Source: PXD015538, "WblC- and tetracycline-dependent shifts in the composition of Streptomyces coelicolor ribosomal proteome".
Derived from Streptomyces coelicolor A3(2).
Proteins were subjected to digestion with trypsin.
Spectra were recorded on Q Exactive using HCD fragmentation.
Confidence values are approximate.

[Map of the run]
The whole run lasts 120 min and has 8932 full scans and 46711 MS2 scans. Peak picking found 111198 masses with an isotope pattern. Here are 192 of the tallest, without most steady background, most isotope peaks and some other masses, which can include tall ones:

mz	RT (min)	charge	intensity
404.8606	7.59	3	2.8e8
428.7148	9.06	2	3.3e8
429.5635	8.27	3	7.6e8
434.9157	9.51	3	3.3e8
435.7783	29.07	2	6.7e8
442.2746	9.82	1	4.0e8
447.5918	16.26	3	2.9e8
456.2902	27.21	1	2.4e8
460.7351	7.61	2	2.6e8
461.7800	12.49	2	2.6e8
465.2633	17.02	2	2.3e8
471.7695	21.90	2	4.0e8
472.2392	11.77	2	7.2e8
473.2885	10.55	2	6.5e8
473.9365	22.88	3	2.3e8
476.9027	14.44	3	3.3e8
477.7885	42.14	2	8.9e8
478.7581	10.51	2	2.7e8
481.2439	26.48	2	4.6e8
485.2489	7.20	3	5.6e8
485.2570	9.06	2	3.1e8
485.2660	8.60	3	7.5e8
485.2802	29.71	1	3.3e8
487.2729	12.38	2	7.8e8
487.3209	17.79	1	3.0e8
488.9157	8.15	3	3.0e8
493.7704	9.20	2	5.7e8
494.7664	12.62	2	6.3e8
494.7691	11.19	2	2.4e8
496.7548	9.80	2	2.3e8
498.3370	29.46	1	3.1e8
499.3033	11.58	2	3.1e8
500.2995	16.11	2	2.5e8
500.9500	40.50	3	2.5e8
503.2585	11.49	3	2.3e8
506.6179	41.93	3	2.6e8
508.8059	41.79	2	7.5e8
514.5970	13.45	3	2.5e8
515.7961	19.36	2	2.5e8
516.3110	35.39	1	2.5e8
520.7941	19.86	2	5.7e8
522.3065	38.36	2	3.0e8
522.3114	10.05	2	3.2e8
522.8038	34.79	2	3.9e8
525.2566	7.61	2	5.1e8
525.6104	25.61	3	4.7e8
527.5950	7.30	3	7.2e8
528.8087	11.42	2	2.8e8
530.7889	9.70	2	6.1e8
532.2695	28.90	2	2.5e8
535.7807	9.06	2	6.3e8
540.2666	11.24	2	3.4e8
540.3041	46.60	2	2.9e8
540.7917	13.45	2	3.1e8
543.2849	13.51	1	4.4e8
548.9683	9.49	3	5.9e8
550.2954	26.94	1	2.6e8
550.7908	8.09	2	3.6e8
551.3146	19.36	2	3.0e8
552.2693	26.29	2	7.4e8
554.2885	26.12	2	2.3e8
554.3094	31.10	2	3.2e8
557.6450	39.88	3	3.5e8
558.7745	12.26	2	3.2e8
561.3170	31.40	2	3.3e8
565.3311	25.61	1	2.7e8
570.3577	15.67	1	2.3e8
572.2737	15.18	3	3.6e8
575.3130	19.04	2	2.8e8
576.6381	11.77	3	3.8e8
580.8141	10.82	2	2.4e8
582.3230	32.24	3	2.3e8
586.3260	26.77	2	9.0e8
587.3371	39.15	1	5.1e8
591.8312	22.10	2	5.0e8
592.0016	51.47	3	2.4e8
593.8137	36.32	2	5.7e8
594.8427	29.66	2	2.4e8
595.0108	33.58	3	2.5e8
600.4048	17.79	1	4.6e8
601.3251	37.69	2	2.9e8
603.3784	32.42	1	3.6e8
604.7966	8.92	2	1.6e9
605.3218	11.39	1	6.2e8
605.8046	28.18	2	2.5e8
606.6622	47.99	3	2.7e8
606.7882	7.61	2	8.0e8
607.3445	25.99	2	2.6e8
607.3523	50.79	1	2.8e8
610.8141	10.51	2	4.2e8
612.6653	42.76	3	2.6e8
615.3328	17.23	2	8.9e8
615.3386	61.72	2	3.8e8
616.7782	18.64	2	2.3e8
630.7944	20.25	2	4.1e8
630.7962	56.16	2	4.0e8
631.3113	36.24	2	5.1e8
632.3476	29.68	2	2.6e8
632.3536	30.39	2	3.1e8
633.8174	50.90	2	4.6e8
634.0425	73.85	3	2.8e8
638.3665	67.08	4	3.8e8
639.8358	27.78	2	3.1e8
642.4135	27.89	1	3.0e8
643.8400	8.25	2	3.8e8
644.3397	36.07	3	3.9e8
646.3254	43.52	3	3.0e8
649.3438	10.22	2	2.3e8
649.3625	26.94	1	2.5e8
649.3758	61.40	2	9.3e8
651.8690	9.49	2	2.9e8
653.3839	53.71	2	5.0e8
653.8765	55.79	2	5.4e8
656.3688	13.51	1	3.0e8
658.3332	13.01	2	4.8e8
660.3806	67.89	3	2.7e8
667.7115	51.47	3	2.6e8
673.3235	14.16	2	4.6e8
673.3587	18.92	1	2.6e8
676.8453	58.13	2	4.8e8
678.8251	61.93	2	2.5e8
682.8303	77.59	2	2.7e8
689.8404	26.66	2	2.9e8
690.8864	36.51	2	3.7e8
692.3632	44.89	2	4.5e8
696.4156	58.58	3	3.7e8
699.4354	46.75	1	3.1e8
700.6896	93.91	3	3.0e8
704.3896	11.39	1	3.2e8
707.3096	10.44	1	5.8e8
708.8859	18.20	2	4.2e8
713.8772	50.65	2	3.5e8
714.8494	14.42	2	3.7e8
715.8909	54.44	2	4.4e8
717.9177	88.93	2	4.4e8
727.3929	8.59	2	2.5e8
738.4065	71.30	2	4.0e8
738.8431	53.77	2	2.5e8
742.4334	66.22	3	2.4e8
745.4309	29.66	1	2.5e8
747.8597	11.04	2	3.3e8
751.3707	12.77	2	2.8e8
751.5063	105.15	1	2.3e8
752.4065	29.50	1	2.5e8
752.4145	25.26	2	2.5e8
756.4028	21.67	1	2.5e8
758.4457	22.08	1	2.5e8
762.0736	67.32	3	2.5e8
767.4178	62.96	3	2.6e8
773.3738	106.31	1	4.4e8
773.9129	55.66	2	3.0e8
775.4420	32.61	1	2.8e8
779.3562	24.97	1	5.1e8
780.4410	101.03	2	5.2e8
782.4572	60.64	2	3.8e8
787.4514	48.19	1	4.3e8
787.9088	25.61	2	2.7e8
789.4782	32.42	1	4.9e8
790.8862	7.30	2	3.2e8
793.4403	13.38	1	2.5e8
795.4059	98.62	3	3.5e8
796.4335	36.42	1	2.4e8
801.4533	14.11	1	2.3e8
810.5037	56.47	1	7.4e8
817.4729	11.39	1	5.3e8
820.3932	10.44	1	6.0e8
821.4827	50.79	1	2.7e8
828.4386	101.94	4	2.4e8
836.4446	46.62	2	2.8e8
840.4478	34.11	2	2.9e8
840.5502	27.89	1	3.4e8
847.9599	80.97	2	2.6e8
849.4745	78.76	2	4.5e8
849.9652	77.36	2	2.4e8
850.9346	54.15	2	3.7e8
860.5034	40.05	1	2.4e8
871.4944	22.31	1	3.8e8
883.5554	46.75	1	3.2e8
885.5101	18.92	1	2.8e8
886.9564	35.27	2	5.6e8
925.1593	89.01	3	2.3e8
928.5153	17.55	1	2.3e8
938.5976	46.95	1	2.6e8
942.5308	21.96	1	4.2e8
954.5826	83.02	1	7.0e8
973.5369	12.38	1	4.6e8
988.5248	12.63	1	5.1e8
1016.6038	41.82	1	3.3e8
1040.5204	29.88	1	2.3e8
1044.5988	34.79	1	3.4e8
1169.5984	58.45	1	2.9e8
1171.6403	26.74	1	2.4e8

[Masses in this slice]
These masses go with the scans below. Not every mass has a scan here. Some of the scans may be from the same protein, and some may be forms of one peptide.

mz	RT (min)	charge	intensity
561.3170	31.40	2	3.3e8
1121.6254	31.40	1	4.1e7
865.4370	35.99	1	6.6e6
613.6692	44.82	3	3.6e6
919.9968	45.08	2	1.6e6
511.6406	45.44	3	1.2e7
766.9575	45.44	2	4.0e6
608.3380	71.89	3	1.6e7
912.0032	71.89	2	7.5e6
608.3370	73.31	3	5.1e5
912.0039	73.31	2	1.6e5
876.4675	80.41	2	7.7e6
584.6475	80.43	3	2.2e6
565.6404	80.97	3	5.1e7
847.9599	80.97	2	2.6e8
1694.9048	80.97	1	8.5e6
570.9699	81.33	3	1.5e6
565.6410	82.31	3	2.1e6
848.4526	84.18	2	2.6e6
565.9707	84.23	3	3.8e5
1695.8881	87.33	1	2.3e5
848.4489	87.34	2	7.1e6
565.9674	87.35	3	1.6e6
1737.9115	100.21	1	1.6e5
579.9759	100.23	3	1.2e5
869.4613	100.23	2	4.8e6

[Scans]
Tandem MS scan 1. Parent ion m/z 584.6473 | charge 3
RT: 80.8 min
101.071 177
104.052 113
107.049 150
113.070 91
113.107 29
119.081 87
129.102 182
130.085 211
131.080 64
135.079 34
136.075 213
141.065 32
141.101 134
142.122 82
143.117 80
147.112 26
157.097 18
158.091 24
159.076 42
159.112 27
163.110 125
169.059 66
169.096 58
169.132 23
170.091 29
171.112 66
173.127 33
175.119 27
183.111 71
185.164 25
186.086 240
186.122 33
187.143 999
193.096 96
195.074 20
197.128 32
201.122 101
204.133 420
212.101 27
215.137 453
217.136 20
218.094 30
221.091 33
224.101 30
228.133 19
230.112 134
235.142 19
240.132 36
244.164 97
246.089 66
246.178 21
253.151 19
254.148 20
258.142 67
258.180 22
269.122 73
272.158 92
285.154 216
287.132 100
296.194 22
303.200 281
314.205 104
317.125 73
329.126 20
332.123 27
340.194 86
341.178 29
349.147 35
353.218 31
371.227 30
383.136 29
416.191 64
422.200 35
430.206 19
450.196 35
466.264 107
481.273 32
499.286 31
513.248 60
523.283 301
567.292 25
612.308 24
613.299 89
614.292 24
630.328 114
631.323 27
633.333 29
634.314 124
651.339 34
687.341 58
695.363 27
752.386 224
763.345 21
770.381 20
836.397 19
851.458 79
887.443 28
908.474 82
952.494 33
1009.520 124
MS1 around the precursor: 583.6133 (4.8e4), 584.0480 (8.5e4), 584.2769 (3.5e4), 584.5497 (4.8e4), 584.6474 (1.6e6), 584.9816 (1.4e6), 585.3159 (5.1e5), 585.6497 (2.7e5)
Likeliest peptide: no reliable match

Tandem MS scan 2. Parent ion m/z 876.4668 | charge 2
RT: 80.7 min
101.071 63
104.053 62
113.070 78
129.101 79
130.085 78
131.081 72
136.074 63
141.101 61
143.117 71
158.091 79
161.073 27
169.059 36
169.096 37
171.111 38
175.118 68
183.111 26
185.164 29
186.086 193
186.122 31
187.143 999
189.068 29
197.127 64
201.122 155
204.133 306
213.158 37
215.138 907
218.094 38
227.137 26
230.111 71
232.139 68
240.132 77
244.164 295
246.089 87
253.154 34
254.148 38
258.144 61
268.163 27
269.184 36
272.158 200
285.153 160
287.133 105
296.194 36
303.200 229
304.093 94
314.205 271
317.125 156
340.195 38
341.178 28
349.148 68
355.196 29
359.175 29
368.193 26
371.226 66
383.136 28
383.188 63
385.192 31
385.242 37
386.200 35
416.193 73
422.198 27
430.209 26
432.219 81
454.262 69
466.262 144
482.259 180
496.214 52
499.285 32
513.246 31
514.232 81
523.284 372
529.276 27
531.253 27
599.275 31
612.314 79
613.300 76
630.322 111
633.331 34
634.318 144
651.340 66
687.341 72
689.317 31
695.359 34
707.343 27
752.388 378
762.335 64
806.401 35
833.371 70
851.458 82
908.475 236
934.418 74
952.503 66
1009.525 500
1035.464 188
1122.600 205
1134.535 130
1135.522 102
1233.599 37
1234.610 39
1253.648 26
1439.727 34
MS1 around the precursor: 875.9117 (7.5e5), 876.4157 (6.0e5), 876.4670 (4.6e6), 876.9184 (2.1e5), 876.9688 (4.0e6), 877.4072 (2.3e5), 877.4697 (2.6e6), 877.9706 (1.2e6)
Likeliest peptide: no confident match

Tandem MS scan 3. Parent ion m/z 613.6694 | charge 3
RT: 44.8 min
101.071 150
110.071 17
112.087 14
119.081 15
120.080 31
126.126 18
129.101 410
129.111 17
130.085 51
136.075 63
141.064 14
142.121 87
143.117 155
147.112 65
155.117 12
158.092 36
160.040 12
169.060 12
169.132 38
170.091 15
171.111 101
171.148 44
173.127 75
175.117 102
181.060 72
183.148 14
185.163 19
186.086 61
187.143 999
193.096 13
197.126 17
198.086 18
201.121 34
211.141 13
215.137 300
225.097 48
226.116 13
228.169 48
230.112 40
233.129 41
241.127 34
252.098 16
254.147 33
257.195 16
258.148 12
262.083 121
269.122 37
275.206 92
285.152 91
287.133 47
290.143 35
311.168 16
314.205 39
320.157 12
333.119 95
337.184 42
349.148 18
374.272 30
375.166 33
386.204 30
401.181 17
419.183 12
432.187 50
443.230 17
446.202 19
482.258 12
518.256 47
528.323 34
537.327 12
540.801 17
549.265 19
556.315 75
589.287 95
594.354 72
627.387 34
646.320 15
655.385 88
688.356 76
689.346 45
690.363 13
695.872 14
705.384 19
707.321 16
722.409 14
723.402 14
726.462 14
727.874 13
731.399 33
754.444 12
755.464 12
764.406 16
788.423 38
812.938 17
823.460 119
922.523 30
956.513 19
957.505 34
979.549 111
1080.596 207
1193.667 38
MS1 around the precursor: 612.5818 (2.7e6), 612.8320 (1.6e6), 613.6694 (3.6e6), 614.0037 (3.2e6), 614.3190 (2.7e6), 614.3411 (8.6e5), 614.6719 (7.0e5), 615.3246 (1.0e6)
Likeliest peptide: TLVANM[Oxidation]ITGVTQGYVKK
Assignment confidence: 99%
Alternatives: none found
Fragment matches:
imm Q	101.07
y1-H2O	129.10
y1-NH3	130.09
imm Y	136.08
int(VA-CO)	143.12
y1	147.11
int(AN-CO)	158.09
int(VA)	171.11
int(VT-CO)	173.13
int(AN)	186.09
a2	187.14
b2-H2O	197.13
int(VT)	201.12
b2	215.14
int(VK)	228.17
int(TQ)	230.11
y2-H2O	257.20
int(NM[Oxidation])	262.08
int(TQG-H2O)	269.12
y2	275.21
int(VAN)	285.15
int(TQG)	287.13
b3	314.21
int(GYV)	320.16
int(ANM[Oxidation])	333.12
int(QGY)	349.15
y3	374.27
int(NM[Oxidation]I)	375.17
int(VANM[Oxidation])	432.19
int(ANM[Oxidation]I)	446.20
b5-NH3	482.26
y4	537.33
y10++	540.80
y5	594.35
b6	646.32
y6-NH3	705.38
y6	722.41
y13++	727.87
y15++	812.94
y7	823.46
y8	922.52
y9	979.55
y10	1080.60
y11	1193.67
Likely interfering peptide: TRQGLVVSDKMDKTVVVAVEDR, 4+, precursor 612.08. Ions: y1 175.12, y2 290.14, y3 419.18, b4 443.23, y4 518.26, b5 556.32, y5 589.29, b6 655.39, y6 688.36, b9 956.51

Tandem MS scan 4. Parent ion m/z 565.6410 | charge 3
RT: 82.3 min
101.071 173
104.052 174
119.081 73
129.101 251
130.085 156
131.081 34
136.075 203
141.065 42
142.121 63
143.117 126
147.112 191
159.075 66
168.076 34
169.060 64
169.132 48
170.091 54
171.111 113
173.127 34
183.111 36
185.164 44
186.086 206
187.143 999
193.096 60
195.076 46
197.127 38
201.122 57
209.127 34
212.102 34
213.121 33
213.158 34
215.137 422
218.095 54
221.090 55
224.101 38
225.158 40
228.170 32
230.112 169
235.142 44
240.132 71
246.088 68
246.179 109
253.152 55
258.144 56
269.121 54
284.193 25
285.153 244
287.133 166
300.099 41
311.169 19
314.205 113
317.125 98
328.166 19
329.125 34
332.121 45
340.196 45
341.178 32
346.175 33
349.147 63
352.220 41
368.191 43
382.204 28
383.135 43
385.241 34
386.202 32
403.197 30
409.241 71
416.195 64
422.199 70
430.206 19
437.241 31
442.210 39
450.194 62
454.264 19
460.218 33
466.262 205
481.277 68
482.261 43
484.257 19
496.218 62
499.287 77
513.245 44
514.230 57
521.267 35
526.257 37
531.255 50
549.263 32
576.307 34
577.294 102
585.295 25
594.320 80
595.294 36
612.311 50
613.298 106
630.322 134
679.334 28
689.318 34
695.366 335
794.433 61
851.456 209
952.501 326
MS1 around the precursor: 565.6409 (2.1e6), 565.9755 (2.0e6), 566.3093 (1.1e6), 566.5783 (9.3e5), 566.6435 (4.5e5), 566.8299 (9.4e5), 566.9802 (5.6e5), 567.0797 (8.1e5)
Relative to scan 3, the neutral mass is about 144.09 Da lighter. Recurring here: that scan's b2, b3 and y1.
Likeliest peptide: TLVANMITGVTQGYVK
Assignment confidence: 99%
Alternatives: none found
Fragment matches:
imm Q	101.07
imm M	104.05
y1-H2O	129.10
y1-NH3	130.09
int(TG-CO)	131.08
imm Y	136.08
int(TG-H2O)	141.07
int(VA-CO)	143.12
y1	147.11
int(TG)	159.08
int(VA)	171.11
int(VT-CO)	173.13
int(VT-H2O)	183.11
int(LV-CO)	185.16
int(AN)	186.09
a2	187.14
int(GY-CO)	193.10
b2-H2O	197.13
int(VT)	201.12
int(TQ-H2O)	212.10
int(LV)	213.16
b2	215.14
int(NM-CO)	218.10
int(GY)	221.09
y2-H2O	228.17
int(TQ)	230.11
int(TGV-H2O)	240.13
int(NM)	246.09
y2	246.18
int(TGV)	258.14
int(TQG-H2O)	269.12
int(LVA)	284.19
int(VAN)	285.15
int(TQG)	287.13
b3	314.21
int(ANM)	317.13
int(MIT-H2O)	328.17
int(MIT)	346.18
int(QGY)	349.15
b4	385.24
int(GVTQ)	386.20
int(MITG)	403.20
y3	409.24
int(VANM)	416.20
int(ANMI)	430.21
int(TQGY)	450.19
int(NMIT)	460.22
y4	466.26
b5-H2O	481.28
b5-NH3	482.26
b5	499.29
y5-NH3	577.29
y5	594.32
b6-H2O	612.31
b6-NH3	613.30
b6	630.32
y6	695.37
y7	794.43
y8	851.46
y9	952.50

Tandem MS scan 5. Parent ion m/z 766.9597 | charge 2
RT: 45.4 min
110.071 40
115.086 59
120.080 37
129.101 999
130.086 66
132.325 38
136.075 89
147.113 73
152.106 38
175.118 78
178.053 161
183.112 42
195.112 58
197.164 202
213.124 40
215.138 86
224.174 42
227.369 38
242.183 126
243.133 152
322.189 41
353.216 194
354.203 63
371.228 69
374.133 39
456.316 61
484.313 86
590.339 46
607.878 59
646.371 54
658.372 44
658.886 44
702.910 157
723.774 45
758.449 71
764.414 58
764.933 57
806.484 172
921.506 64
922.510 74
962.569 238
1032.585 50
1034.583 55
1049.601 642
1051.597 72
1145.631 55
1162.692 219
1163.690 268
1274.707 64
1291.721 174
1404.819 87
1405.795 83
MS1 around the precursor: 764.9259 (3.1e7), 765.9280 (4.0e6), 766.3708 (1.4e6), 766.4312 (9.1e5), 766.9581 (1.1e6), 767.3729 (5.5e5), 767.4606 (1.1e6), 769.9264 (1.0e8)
Likeliest peptide: KLEISGVGYRVLAK
Assignment confidence: 99%
Alternatives: none found
Fragment matches:
y1-H2O	129.10
y1-NH3	130.09
imm Y	136.08
y1	147.11
int(LE-CO)	215.14
b2-H2O	224.17
b2	242.18
int(LE)	243.13
b3-H2O	353.22
b3-NH3	354.20
b3	371.23
a4	456.32
b4	484.31
y12++	646.37
y13++	702.91
p-NH3++	758.45
y7	806.48
y9	962.57
y10-NH3	1032.59
y10	1049.60
y11	1162.69
y11 M+1	1163.69
y12-NH3	1274.71
y12	1291.72
y13	1404.82

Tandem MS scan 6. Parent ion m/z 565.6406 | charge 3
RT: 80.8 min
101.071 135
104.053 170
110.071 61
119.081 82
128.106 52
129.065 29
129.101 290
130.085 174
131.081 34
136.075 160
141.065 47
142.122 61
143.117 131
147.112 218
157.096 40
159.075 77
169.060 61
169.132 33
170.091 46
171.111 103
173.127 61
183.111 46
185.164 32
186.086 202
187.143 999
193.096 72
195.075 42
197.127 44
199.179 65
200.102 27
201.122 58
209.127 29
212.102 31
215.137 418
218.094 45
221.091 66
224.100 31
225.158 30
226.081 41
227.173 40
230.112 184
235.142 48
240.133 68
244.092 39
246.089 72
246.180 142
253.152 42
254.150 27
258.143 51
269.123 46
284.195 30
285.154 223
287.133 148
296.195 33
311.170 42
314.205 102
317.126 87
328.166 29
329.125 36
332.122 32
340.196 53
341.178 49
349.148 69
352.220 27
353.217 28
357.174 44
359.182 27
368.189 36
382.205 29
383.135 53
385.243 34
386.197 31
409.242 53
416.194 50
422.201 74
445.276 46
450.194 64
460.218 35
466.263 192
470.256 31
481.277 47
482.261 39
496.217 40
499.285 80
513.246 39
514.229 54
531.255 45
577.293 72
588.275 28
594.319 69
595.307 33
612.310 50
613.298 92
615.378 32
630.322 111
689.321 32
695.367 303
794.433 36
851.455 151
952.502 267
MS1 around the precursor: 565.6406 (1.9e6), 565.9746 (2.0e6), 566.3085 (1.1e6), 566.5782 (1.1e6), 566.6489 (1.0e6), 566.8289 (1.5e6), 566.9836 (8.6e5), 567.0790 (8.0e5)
The same precursor as scan 4, but 2 min earlier. The peaks in common include that scan's y2, y3, y4, y5, y6, y7, y8 and y9.
Likeliest peptide: TLVANMITGVTQGYVK
Assignment confidence: 99%
Alternatives: none found
Fragment matches:
imm Q	101.07
imm M	104.05
y1-H2O	129.10
y1-NH3	130.09
int(TG-CO)	131.08
imm Y	136.08
int(TG-H2O)	141.07
int(VA-CO)	143.12
y1	147.11
int(GV)	157.10
int(TG)	159.08
int(VA)	171.11
int(VT-CO)	173.13
int(VT-H2O)	183.11
int(AN)	186.09
a2	187.14
int(GY-CO)	193.10
b2-H2O	197.13
int(VT)	201.12
int(TQ-H2O)	212.10
b2	215.14
int(NM-CO)	218.09
int(GY)	221.09
int(TQ)	230.11
int(TGV-H2O)	240.13
int(NM)	246.09
y2	246.18
int(TGV)	258.14
int(TQG-H2O)	269.12
int(LVA)	284.20
int(VAN)	285.15
int(TQG)	287.13
b3-H2O	296.20
b3	314.21
int(ANM)	317.13
int(QGY)	349.15
b4	385.24
y3	409.24
int(VANM)	416.19
int(TQGY)	450.19
int(NMIT)	460.22
y4	466.26
b5-H2O	481.28
b5-NH3	482.26
b5	499.29
y5-NH3	577.29
y5	594.32
b6-H2O	612.31
b6-NH3	613.30
b6	630.32
y6	695.37
y7	794.43
y8	851.46
y9	952.50

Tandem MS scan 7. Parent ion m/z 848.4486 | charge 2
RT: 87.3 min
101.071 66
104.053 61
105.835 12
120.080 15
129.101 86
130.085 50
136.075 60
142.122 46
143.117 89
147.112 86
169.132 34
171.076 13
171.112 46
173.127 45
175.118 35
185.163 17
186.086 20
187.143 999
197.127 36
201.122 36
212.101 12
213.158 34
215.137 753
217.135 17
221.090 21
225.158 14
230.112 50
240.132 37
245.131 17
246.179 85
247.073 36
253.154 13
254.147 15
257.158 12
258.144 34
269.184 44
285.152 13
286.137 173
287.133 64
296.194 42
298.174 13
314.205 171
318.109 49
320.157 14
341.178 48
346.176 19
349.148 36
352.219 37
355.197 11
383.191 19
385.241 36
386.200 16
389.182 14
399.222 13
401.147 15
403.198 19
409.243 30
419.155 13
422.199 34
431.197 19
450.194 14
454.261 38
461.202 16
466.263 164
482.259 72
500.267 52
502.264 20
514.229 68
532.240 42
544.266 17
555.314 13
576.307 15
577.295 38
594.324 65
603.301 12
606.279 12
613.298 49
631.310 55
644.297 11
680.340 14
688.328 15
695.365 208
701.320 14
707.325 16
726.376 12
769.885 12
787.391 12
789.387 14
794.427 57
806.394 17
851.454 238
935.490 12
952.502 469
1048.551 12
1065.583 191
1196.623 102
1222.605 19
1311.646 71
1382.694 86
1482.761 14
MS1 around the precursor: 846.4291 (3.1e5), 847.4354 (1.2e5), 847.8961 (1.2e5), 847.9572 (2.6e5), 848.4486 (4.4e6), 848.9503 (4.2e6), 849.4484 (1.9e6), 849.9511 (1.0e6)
Relative to scan 4, this peptide measures about 0.98 Da heavier. The peaks in common include that scan's y2, y3, y4, y5, y6, y7, y8 and y9. Moved by the same mass: that scan's b5 to 500.27, b6 to 631.31.
Likeliest peptide: TLVAN[Deamidated]MITGVTQGYVK
Assignment confidence: 99%
Alternatives: none found
Fragment matches:
imm Q	101.07
imm M	104.05
y1-H2O	129.10
y1-NH3	130.09
imm Y	136.08
int(VA-CO)	143.12
y1	147.11
int(VA)	171.11
int(VT-CO)	173.13
int(LV-CO)	185.16
int(QG)	186.09
a2	187.14
b2-H2O	197.13
int(VT)	201.12
int(TQ-H2O)	212.10
int(LV)	213.16
b2	215.14
int(MI-CO)	217.14
int(GY)	221.09
int(TQ)	230.11
int(TGV-H2O)	240.13
int(MI)	245.13
y2	246.18
int(N[Deamidated]M)	247.07
int(TGV)	258.14
int(VAN[Deamidated])	286.14
int(TQG)	287.13
b3-H2O	296.19
b3	314.21
int(AN[Deamidated]M)	318.11
int(GYV)	320.16
int(MIT)	346.18
int(QGY)	349.15
b4	385.24
int(GVTQ)	386.20
int(LVAN[Deamidated])	399.22
int(MITG)	403.20
y3	409.24
int(TQGY)	450.19
int(N[Deamidated]MIT)	461.20
y4	466.26
b5-H2O	482.26
b5	500.27
y5-NH3	577.30
y5	594.32
b6-H2O	613.30
b6	631.31
y6	695.37
b7-H2O	726.38
y7	794.43
y8	851.45
y9	952.50
y10-NH3	1048.55
y10	1065.58
y11	1196.62
y12	1311.65
y13	1382.69

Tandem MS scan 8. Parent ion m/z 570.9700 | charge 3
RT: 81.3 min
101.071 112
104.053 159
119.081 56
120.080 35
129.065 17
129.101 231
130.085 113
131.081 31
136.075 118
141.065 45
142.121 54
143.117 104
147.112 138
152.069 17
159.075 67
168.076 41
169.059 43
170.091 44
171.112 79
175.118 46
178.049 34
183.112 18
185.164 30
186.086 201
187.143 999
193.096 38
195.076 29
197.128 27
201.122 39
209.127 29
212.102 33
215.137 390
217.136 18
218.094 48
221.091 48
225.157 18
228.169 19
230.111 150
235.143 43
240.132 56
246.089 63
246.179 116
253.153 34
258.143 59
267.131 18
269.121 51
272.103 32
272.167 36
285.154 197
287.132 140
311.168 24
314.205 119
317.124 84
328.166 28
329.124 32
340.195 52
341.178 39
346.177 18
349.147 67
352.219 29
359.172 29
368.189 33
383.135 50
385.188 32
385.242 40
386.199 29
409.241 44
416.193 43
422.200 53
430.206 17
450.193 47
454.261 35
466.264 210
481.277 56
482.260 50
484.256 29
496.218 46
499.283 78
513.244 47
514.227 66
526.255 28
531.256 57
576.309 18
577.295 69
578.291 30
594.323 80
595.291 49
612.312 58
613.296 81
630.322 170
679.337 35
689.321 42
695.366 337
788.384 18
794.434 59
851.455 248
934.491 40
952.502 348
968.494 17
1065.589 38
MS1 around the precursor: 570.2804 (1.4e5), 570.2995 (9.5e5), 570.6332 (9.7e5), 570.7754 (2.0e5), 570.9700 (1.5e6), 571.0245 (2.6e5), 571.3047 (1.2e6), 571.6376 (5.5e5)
Relative to scan 4, this peptide measures about 15.99 Da heavier. Shared peaks include that scan's y2, y3, y4, y5, y6, y7, y8 and y9.
Likeliest peptide: TLVANM[Oxidation]ITGVTQGYVK
Assignment confidence: 99%
Alternatives: none found
Fragment matches:
imm Q	101.07
imm M	104.05
y1-H2O	129.10
y1-NH3	130.09
int(TG-CO)	131.08
imm Y	136.08
int(TG-H2O)	141.07
int(VA-CO)	143.12
y1	147.11
int(TG)	159.08
int(VA)	171.11
int(VT-H2O)	183.11
int(AN)	186.09
a2	187.14
int(GY-CO)	193.10
b2-H2O	197.13
int(VT)	201.12
int(TQ-H2O)	212.10
b2	215.14
int(GY)	221.09
y2-H2O	228.17
int(TQ)	230.11
int(TGV-H2O)	240.13
y2	246.18
int(TGV)	258.14
int(TQG-H2O)	269.12
int(VAN)	285.15
int(TQG)	287.13
b3	314.21
int(QGY)	349.15
b4	385.24
int(GVTQ)	386.20
y3	409.24
int(TQGY)	450.19
y4	466.26
b5-H2O	481.28
b5-NH3	482.26
b5	499.28
y5-NH3	577.30
y5	594.32
y6	695.37
y7	794.43
y8	851.46
y9-H2O	934.49
y9	952.50
y10	1065.59

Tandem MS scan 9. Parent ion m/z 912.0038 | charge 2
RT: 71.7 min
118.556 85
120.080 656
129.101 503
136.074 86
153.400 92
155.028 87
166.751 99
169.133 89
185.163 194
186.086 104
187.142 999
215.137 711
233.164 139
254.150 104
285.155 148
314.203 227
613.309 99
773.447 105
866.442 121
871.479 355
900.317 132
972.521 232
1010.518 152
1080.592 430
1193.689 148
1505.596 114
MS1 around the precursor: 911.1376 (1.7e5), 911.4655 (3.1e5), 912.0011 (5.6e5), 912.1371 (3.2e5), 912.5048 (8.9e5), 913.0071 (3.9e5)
Relative to scan 3, the neutral mass is about 15.99 Da lighter. Recurring here: scan 3's b2, b3, y10 and y11.
Likeliest peptide: TLVANMITGVTQGYVKK
Assignment confidence: 90%
Alternatives: none found
Fragment matches:
y1-H2O	129.10
imm Y	136.07
int(AN)	186.09
a2	187.14
b2	215.14
int(VAN)	285.16
b3	314.20
b6-NH3	613.31
y10	1080.59
y11	1193.69

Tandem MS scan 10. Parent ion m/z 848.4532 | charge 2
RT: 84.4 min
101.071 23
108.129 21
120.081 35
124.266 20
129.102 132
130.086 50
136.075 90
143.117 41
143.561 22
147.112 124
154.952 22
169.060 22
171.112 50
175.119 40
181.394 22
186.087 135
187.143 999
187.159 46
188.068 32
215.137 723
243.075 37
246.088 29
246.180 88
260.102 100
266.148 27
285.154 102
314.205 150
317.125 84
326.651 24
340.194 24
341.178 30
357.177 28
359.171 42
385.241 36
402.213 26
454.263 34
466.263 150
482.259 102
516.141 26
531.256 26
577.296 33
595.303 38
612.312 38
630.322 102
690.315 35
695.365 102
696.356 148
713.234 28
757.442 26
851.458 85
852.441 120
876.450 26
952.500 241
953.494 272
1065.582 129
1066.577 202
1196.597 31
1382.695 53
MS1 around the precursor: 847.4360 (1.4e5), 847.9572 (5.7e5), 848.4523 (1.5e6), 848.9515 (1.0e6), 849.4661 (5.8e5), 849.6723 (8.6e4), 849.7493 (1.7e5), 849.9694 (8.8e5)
The same precursor as scan 7, but 3 min earlier. A modification may sit on another residue here, which would move the fragments between the two sites. The peaks in common include scan 7's b2, b3, b4, y1, y2, y4 and y13.
Likeliest peptide: TLVANMITGVTQ[Deamidated]GYVK
Assignment confidence: 85%
Alternatives: something unlisted (prob. 15%)
Fragment matches:
y1-H2O	129.10
y1-NH3	130.09
imm Y	136.08
int(VA-CO)	143.12
y1	147.11
int(VA)	171.11
int(AN)	186.09
a2	187.14
b2	215.14
int(NM)	246.09
y2	246.18
int(VAN)	285.15
b3	314.21
int(ANM)	317.13
int(NMI)	359.17
b4	385.24
y4	466.26
b5-NH3	482.26
y5	595.30
b6-H2O	612.31
b6	630.32
y6	696.36
y8	852.44
y9	953.49
y10	1066.58
y13	1382.70

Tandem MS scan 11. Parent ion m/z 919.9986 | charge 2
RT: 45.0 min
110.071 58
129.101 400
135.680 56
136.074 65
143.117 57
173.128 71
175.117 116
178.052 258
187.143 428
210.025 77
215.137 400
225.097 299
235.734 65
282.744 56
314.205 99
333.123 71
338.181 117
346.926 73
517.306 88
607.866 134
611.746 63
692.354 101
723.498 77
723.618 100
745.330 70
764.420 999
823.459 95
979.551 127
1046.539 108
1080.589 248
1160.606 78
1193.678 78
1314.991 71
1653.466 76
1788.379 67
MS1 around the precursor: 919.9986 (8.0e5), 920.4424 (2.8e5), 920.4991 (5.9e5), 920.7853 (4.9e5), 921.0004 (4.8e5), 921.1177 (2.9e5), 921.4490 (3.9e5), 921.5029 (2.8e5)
The same neutral mass as scan 3, in a different charge state and at about the same time. The peaks in common include scan 3's b2, b3, y7, y9, y10 and y11.
Likeliest peptide: TLVANM[Oxidation]ITGVTQGYVKK
Assignment confidence: 90%
Alternatives: none found
Fragment matches:
y1-H2O	129.10
imm Y	136.07
a2	187.14
b2	215.14
b3	314.21
y7	823.46
y9	979.55
y10	1080.59
y11	1193.68

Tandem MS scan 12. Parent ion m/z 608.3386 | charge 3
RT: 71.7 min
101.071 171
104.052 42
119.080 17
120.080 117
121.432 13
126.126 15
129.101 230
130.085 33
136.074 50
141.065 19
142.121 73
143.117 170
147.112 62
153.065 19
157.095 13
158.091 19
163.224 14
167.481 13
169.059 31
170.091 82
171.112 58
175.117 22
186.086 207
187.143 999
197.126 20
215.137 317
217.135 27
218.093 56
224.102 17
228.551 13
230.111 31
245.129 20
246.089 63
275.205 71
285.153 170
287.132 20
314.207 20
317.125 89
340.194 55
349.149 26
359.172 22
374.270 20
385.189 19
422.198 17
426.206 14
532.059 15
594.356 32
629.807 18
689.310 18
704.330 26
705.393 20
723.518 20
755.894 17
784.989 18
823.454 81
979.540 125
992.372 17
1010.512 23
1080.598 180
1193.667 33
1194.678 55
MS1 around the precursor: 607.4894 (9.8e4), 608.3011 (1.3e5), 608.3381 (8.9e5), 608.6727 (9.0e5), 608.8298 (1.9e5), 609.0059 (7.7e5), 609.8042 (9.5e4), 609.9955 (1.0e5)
Same neutral mass as scan 9, in a different charge state and at about the same time. Shared peaks include scan 9's b2, b3, y10 and y11.
Likeliest peptide: TLVANMITGVTQGYVKK
Assignment confidence: 99%
Alternatives: none found
Fragment matches:
imm Q	101.07
imm M	104.05
y1-H2O	129.10
y1-NH3	130.09
imm Y	136.07
int(VA-CO)	143.12
y1	147.11
int(GV)	157.10
int(AN-CO)	158.09
int(VA)	171.11
int(AN)	186.09
a2	187.14
b2-H2O	197.13
b2	215.14
int(MI-CO)	217.14
int(NM-CO)	218.09
int(TQ)	230.11
int(MI)	245.13
int(NM)	246.09
y2	275.21
int(VAN)	285.15
int(TQG)	287.13
b3	314.21
int(ANM)	317.13
int(QGY)	349.15
int(NMI)	359.17
y3	374.27
y5	594.36
y6-NH3	705.39
y7	823.45
y9	979.54
y10	1080.60
y11	1193.67

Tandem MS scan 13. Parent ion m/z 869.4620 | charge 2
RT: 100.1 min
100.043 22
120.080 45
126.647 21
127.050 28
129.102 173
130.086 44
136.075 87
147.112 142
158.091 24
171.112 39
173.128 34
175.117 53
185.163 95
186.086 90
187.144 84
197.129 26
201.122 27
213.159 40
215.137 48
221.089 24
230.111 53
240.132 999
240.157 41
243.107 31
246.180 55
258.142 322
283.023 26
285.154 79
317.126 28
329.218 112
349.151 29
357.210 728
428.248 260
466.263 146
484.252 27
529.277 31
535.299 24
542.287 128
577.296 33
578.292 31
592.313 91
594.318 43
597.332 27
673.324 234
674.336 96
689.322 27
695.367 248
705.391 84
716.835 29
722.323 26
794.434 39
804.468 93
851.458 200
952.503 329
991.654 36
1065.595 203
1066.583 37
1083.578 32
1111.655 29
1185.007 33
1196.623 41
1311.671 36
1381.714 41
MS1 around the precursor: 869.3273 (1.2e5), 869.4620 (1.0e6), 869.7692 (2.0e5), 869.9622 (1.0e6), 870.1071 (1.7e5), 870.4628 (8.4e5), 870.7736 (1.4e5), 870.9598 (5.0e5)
Against scan 4, this peptide measures about 43.01 Da heavier. The peaks in common include scan 4's y1, y2, y4, y5, y6, y7, y8 and y9. Shifted by that mass: scan 4's b2 to 258.14, b3 to 357.21, b4 to 428.25, b5 to 542.29, b6 to 673.32.
Likeliest peptide: [Carbamyl]-TLVANMITGVTQGYVK
Assignment confidence: 90%
Alternatives: none found
Fragment matches:
y1-H2O	129.10
y1-NH3	130.09
imm Y	136.08
y1	147.11
int(AN-CO)	158.09
int(VA)	171.11
int(VT-CO)	173.13
int(LV-CO)	185.16
int(AN)	186.09
int(IT-CO)	187.14
int(IT-H2O)	197.13
int(VT)	201.12
int(LV)	213.16
int(IT)	215.14
int(GY)	221.09
int(TQ)	230.11
b2-H2O	240.13
y2	246.18
b2	258.14
int(VAN)	285.15
int(ANM)	317.13
a3	329.22
b3	357.21
b4	428.25
y4	466.26
b5	542.29
y5-NH3	577.30
y5	594.32
b6	673.32
y6	695.37
y7	794.43
y8	851.46
y9	952.50
y10	1065.60
y11	1196.62
b13-H2O	1311.67
y13	1381.71

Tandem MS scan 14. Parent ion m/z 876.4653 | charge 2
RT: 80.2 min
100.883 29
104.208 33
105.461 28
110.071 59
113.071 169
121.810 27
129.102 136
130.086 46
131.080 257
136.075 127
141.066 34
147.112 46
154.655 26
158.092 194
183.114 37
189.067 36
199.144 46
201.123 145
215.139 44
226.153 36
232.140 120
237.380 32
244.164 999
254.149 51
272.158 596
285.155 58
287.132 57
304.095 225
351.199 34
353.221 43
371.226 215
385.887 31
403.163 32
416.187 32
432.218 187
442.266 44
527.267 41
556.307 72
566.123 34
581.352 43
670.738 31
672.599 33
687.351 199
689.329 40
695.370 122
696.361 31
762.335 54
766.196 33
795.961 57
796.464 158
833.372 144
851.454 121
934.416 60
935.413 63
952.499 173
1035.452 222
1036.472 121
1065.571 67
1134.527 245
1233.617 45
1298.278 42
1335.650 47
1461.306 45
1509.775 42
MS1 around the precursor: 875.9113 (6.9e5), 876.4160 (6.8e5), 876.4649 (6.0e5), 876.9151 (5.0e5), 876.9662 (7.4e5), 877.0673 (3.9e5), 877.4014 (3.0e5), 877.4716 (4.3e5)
Compared with scan 4, this peptide measures about 57.01 Da heavier. The peaks in common include that scan's y1, y6, y8 and y9. Shifted by that mass: that scan's b2 to 272.16, b3 to 371.23, b4 to 442.27, b5 to 556.31, b6 to 687.35.
Likeliest peptide: [Carbamidomethyl]-TLVANMITGVTQGYVK
Assignment confidence: 75%
Alternatives: something unlisted (prob. 25%)
Fragment matches:
y1-H2O	129.10
y1-NH3	130.09
a1	131.08
imm Y	136.08
y1	147.11
int(VT)	201.12
int(IT)	215.14
a2	244.16
b2-H2O	254.15
b2	272.16
int(VAN)	285.16
int(TQG)	287.13
b3-H2O	353.22
b3	371.23
b4	442.27
b5	556.31
b6	687.35
y6	695.37
y8	851.45
y9	952.50
y10	1065.57

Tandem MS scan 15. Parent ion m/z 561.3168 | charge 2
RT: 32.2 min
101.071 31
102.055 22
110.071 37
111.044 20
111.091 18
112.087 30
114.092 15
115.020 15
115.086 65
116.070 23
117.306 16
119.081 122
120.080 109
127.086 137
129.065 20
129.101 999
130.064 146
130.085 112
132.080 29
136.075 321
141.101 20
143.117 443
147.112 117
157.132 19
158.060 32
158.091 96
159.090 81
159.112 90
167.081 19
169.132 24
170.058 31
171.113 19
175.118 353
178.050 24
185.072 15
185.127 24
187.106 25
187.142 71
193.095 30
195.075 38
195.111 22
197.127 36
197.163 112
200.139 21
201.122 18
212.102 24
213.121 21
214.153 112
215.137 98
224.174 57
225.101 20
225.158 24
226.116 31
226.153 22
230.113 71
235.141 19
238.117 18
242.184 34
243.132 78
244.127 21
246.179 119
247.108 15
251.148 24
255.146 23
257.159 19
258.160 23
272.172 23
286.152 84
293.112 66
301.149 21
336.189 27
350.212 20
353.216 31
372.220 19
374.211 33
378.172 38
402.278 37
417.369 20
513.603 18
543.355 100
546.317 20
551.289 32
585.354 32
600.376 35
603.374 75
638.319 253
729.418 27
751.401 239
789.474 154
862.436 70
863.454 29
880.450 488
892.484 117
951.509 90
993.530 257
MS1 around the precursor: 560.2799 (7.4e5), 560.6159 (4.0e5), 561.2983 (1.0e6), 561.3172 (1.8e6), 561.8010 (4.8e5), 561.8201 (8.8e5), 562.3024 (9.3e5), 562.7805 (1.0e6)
Against scan 5, this peptide measures about 411.29 Da lighter. Recurring here: scan 5's b2. Shifted by that mass: scan 5's y9 to 551.29 (y5 here), y10 to 638.32 (y6 here), y11 to 751.40 (y7 here), y12 to 880.45 (y8 here), y13 to 993.53 (y9 here).
Likeliest peptide: KLEISGVGYR
Assignment confidence: 99%
Alternatives: none found
Fragment matches:
imm E	102.06
imm R-NH3	112.09
imm Y	136.08
y1-NH3	158.09
y1	175.12
b2-H2O	224.17
b2-NH3	225.16
int(SGV-H2O)	226.12
b2	242.18
int(SGV)	244.13
int(SGVG)	301.15
b3-H2O	353.22
y3-NH3	378.17
y5	551.29
y6	638.32
y7	751.40
y8-H2O	862.44
y8	880.45
y9	993.53

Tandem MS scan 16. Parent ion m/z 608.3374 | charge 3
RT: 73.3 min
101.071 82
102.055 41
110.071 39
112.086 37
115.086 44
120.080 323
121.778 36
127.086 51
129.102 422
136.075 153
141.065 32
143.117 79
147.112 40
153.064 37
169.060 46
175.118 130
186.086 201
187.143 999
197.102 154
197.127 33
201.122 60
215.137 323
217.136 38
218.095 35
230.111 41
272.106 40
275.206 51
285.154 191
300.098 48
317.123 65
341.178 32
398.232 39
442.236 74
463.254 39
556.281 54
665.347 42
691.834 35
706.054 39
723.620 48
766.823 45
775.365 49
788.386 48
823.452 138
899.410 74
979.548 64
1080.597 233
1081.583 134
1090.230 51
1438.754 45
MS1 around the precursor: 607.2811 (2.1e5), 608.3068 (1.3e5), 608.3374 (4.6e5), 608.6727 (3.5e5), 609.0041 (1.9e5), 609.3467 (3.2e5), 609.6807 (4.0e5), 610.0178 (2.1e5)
The same precursor as scan 12, but 2 min later. The peaks in common include that scan's b2, y1, y2, y7, y9 and y10.
Likeliest peptide: TLVANMITGVTQGYVKK
Assignment confidence: 90%
Alternatives: none found
Fragment matches:
imm Q	101.07
y1-H2O	129.10
imm Y	136.08
y1	147.11
int(AN)	186.09
a2	187.14
b2-H2O	197.13
int(VT)	201.12
b2	215.14
int(TQ)	230.11
y2	275.21
int(VAN)	285.15
int(ANM)	317.12
y7	823.45
y9	979.55
y10	1080.60
y13	1438.75

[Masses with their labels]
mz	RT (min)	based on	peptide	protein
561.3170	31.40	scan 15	KLEISGVGYR	rplF
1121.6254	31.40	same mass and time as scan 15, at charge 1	KLEISGVGYR	rplF
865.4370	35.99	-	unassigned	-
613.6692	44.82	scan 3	TLVANM[Oxidation]ITGVTQGYVKK	rplF
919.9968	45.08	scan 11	TLVANM[Oxidation]ITGVTQGYVKK	rplF
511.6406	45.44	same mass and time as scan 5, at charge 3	KLEISGVGYRVLAK	rplF
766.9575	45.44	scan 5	KLEISGVGYRVLAK	rplF
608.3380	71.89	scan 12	TLVANMITGVTQGYVKK	rplF
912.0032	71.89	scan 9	TLVANMITGVTQGYVKK	rplF
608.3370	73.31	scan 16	TLVANMITGVTQGYVKK	rplF
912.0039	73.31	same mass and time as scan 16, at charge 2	TLVANMITGVTQGYVKK	rplF
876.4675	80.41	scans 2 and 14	[Carbamidomethyl]-TLVANMITGVTQGYVK (uncertain)	rplF, if the peptide is right
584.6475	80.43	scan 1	unassigned	-
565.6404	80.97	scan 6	TLVANMITGVTQGYVK	rplF
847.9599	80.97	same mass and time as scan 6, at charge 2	TLVANMITGVTQGYVK	rplF
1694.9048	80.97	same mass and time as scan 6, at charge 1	TLVANMITGVTQGYVK	rplF
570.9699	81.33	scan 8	TLVANM[Oxidation]ITGVTQGYVK	rplF
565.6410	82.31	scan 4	TLVANMITGVTQGYVK	rplF
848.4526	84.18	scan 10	TLVANMITGVTQ[Deamidated]GYVK	rplF
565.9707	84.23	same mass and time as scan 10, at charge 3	TLVANMITGVTQ[Deamidated]GYVK	rplF
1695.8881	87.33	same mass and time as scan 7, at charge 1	TLVAN[Deamidated]MITGVTQGYVK	rplF
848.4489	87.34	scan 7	TLVAN[Deamidated]MITGVTQGYVK	rplF
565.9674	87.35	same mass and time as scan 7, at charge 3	TLVAN[Deamidated]MITGVTQGYVK	rplF
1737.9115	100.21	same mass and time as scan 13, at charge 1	[Carbamyl]-TLVANMITGVTQGYVK	rplF
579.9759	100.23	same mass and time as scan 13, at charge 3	[Carbamyl]-TLVANMITGVTQGYVK	rplF
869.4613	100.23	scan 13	[Carbamyl]-TLVANMITGVTQGYVK	rplF

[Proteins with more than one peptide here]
- Scans 3, 4, 5, 6, 7, 8, 9, 10, 11, 12, 13, 15 and 16: 4 peptides of Large ribosomal subunit protein uL6 (rplF, P46786). These scans cover residues 71-100 of its 179 residues. Scan 14 may belong here too.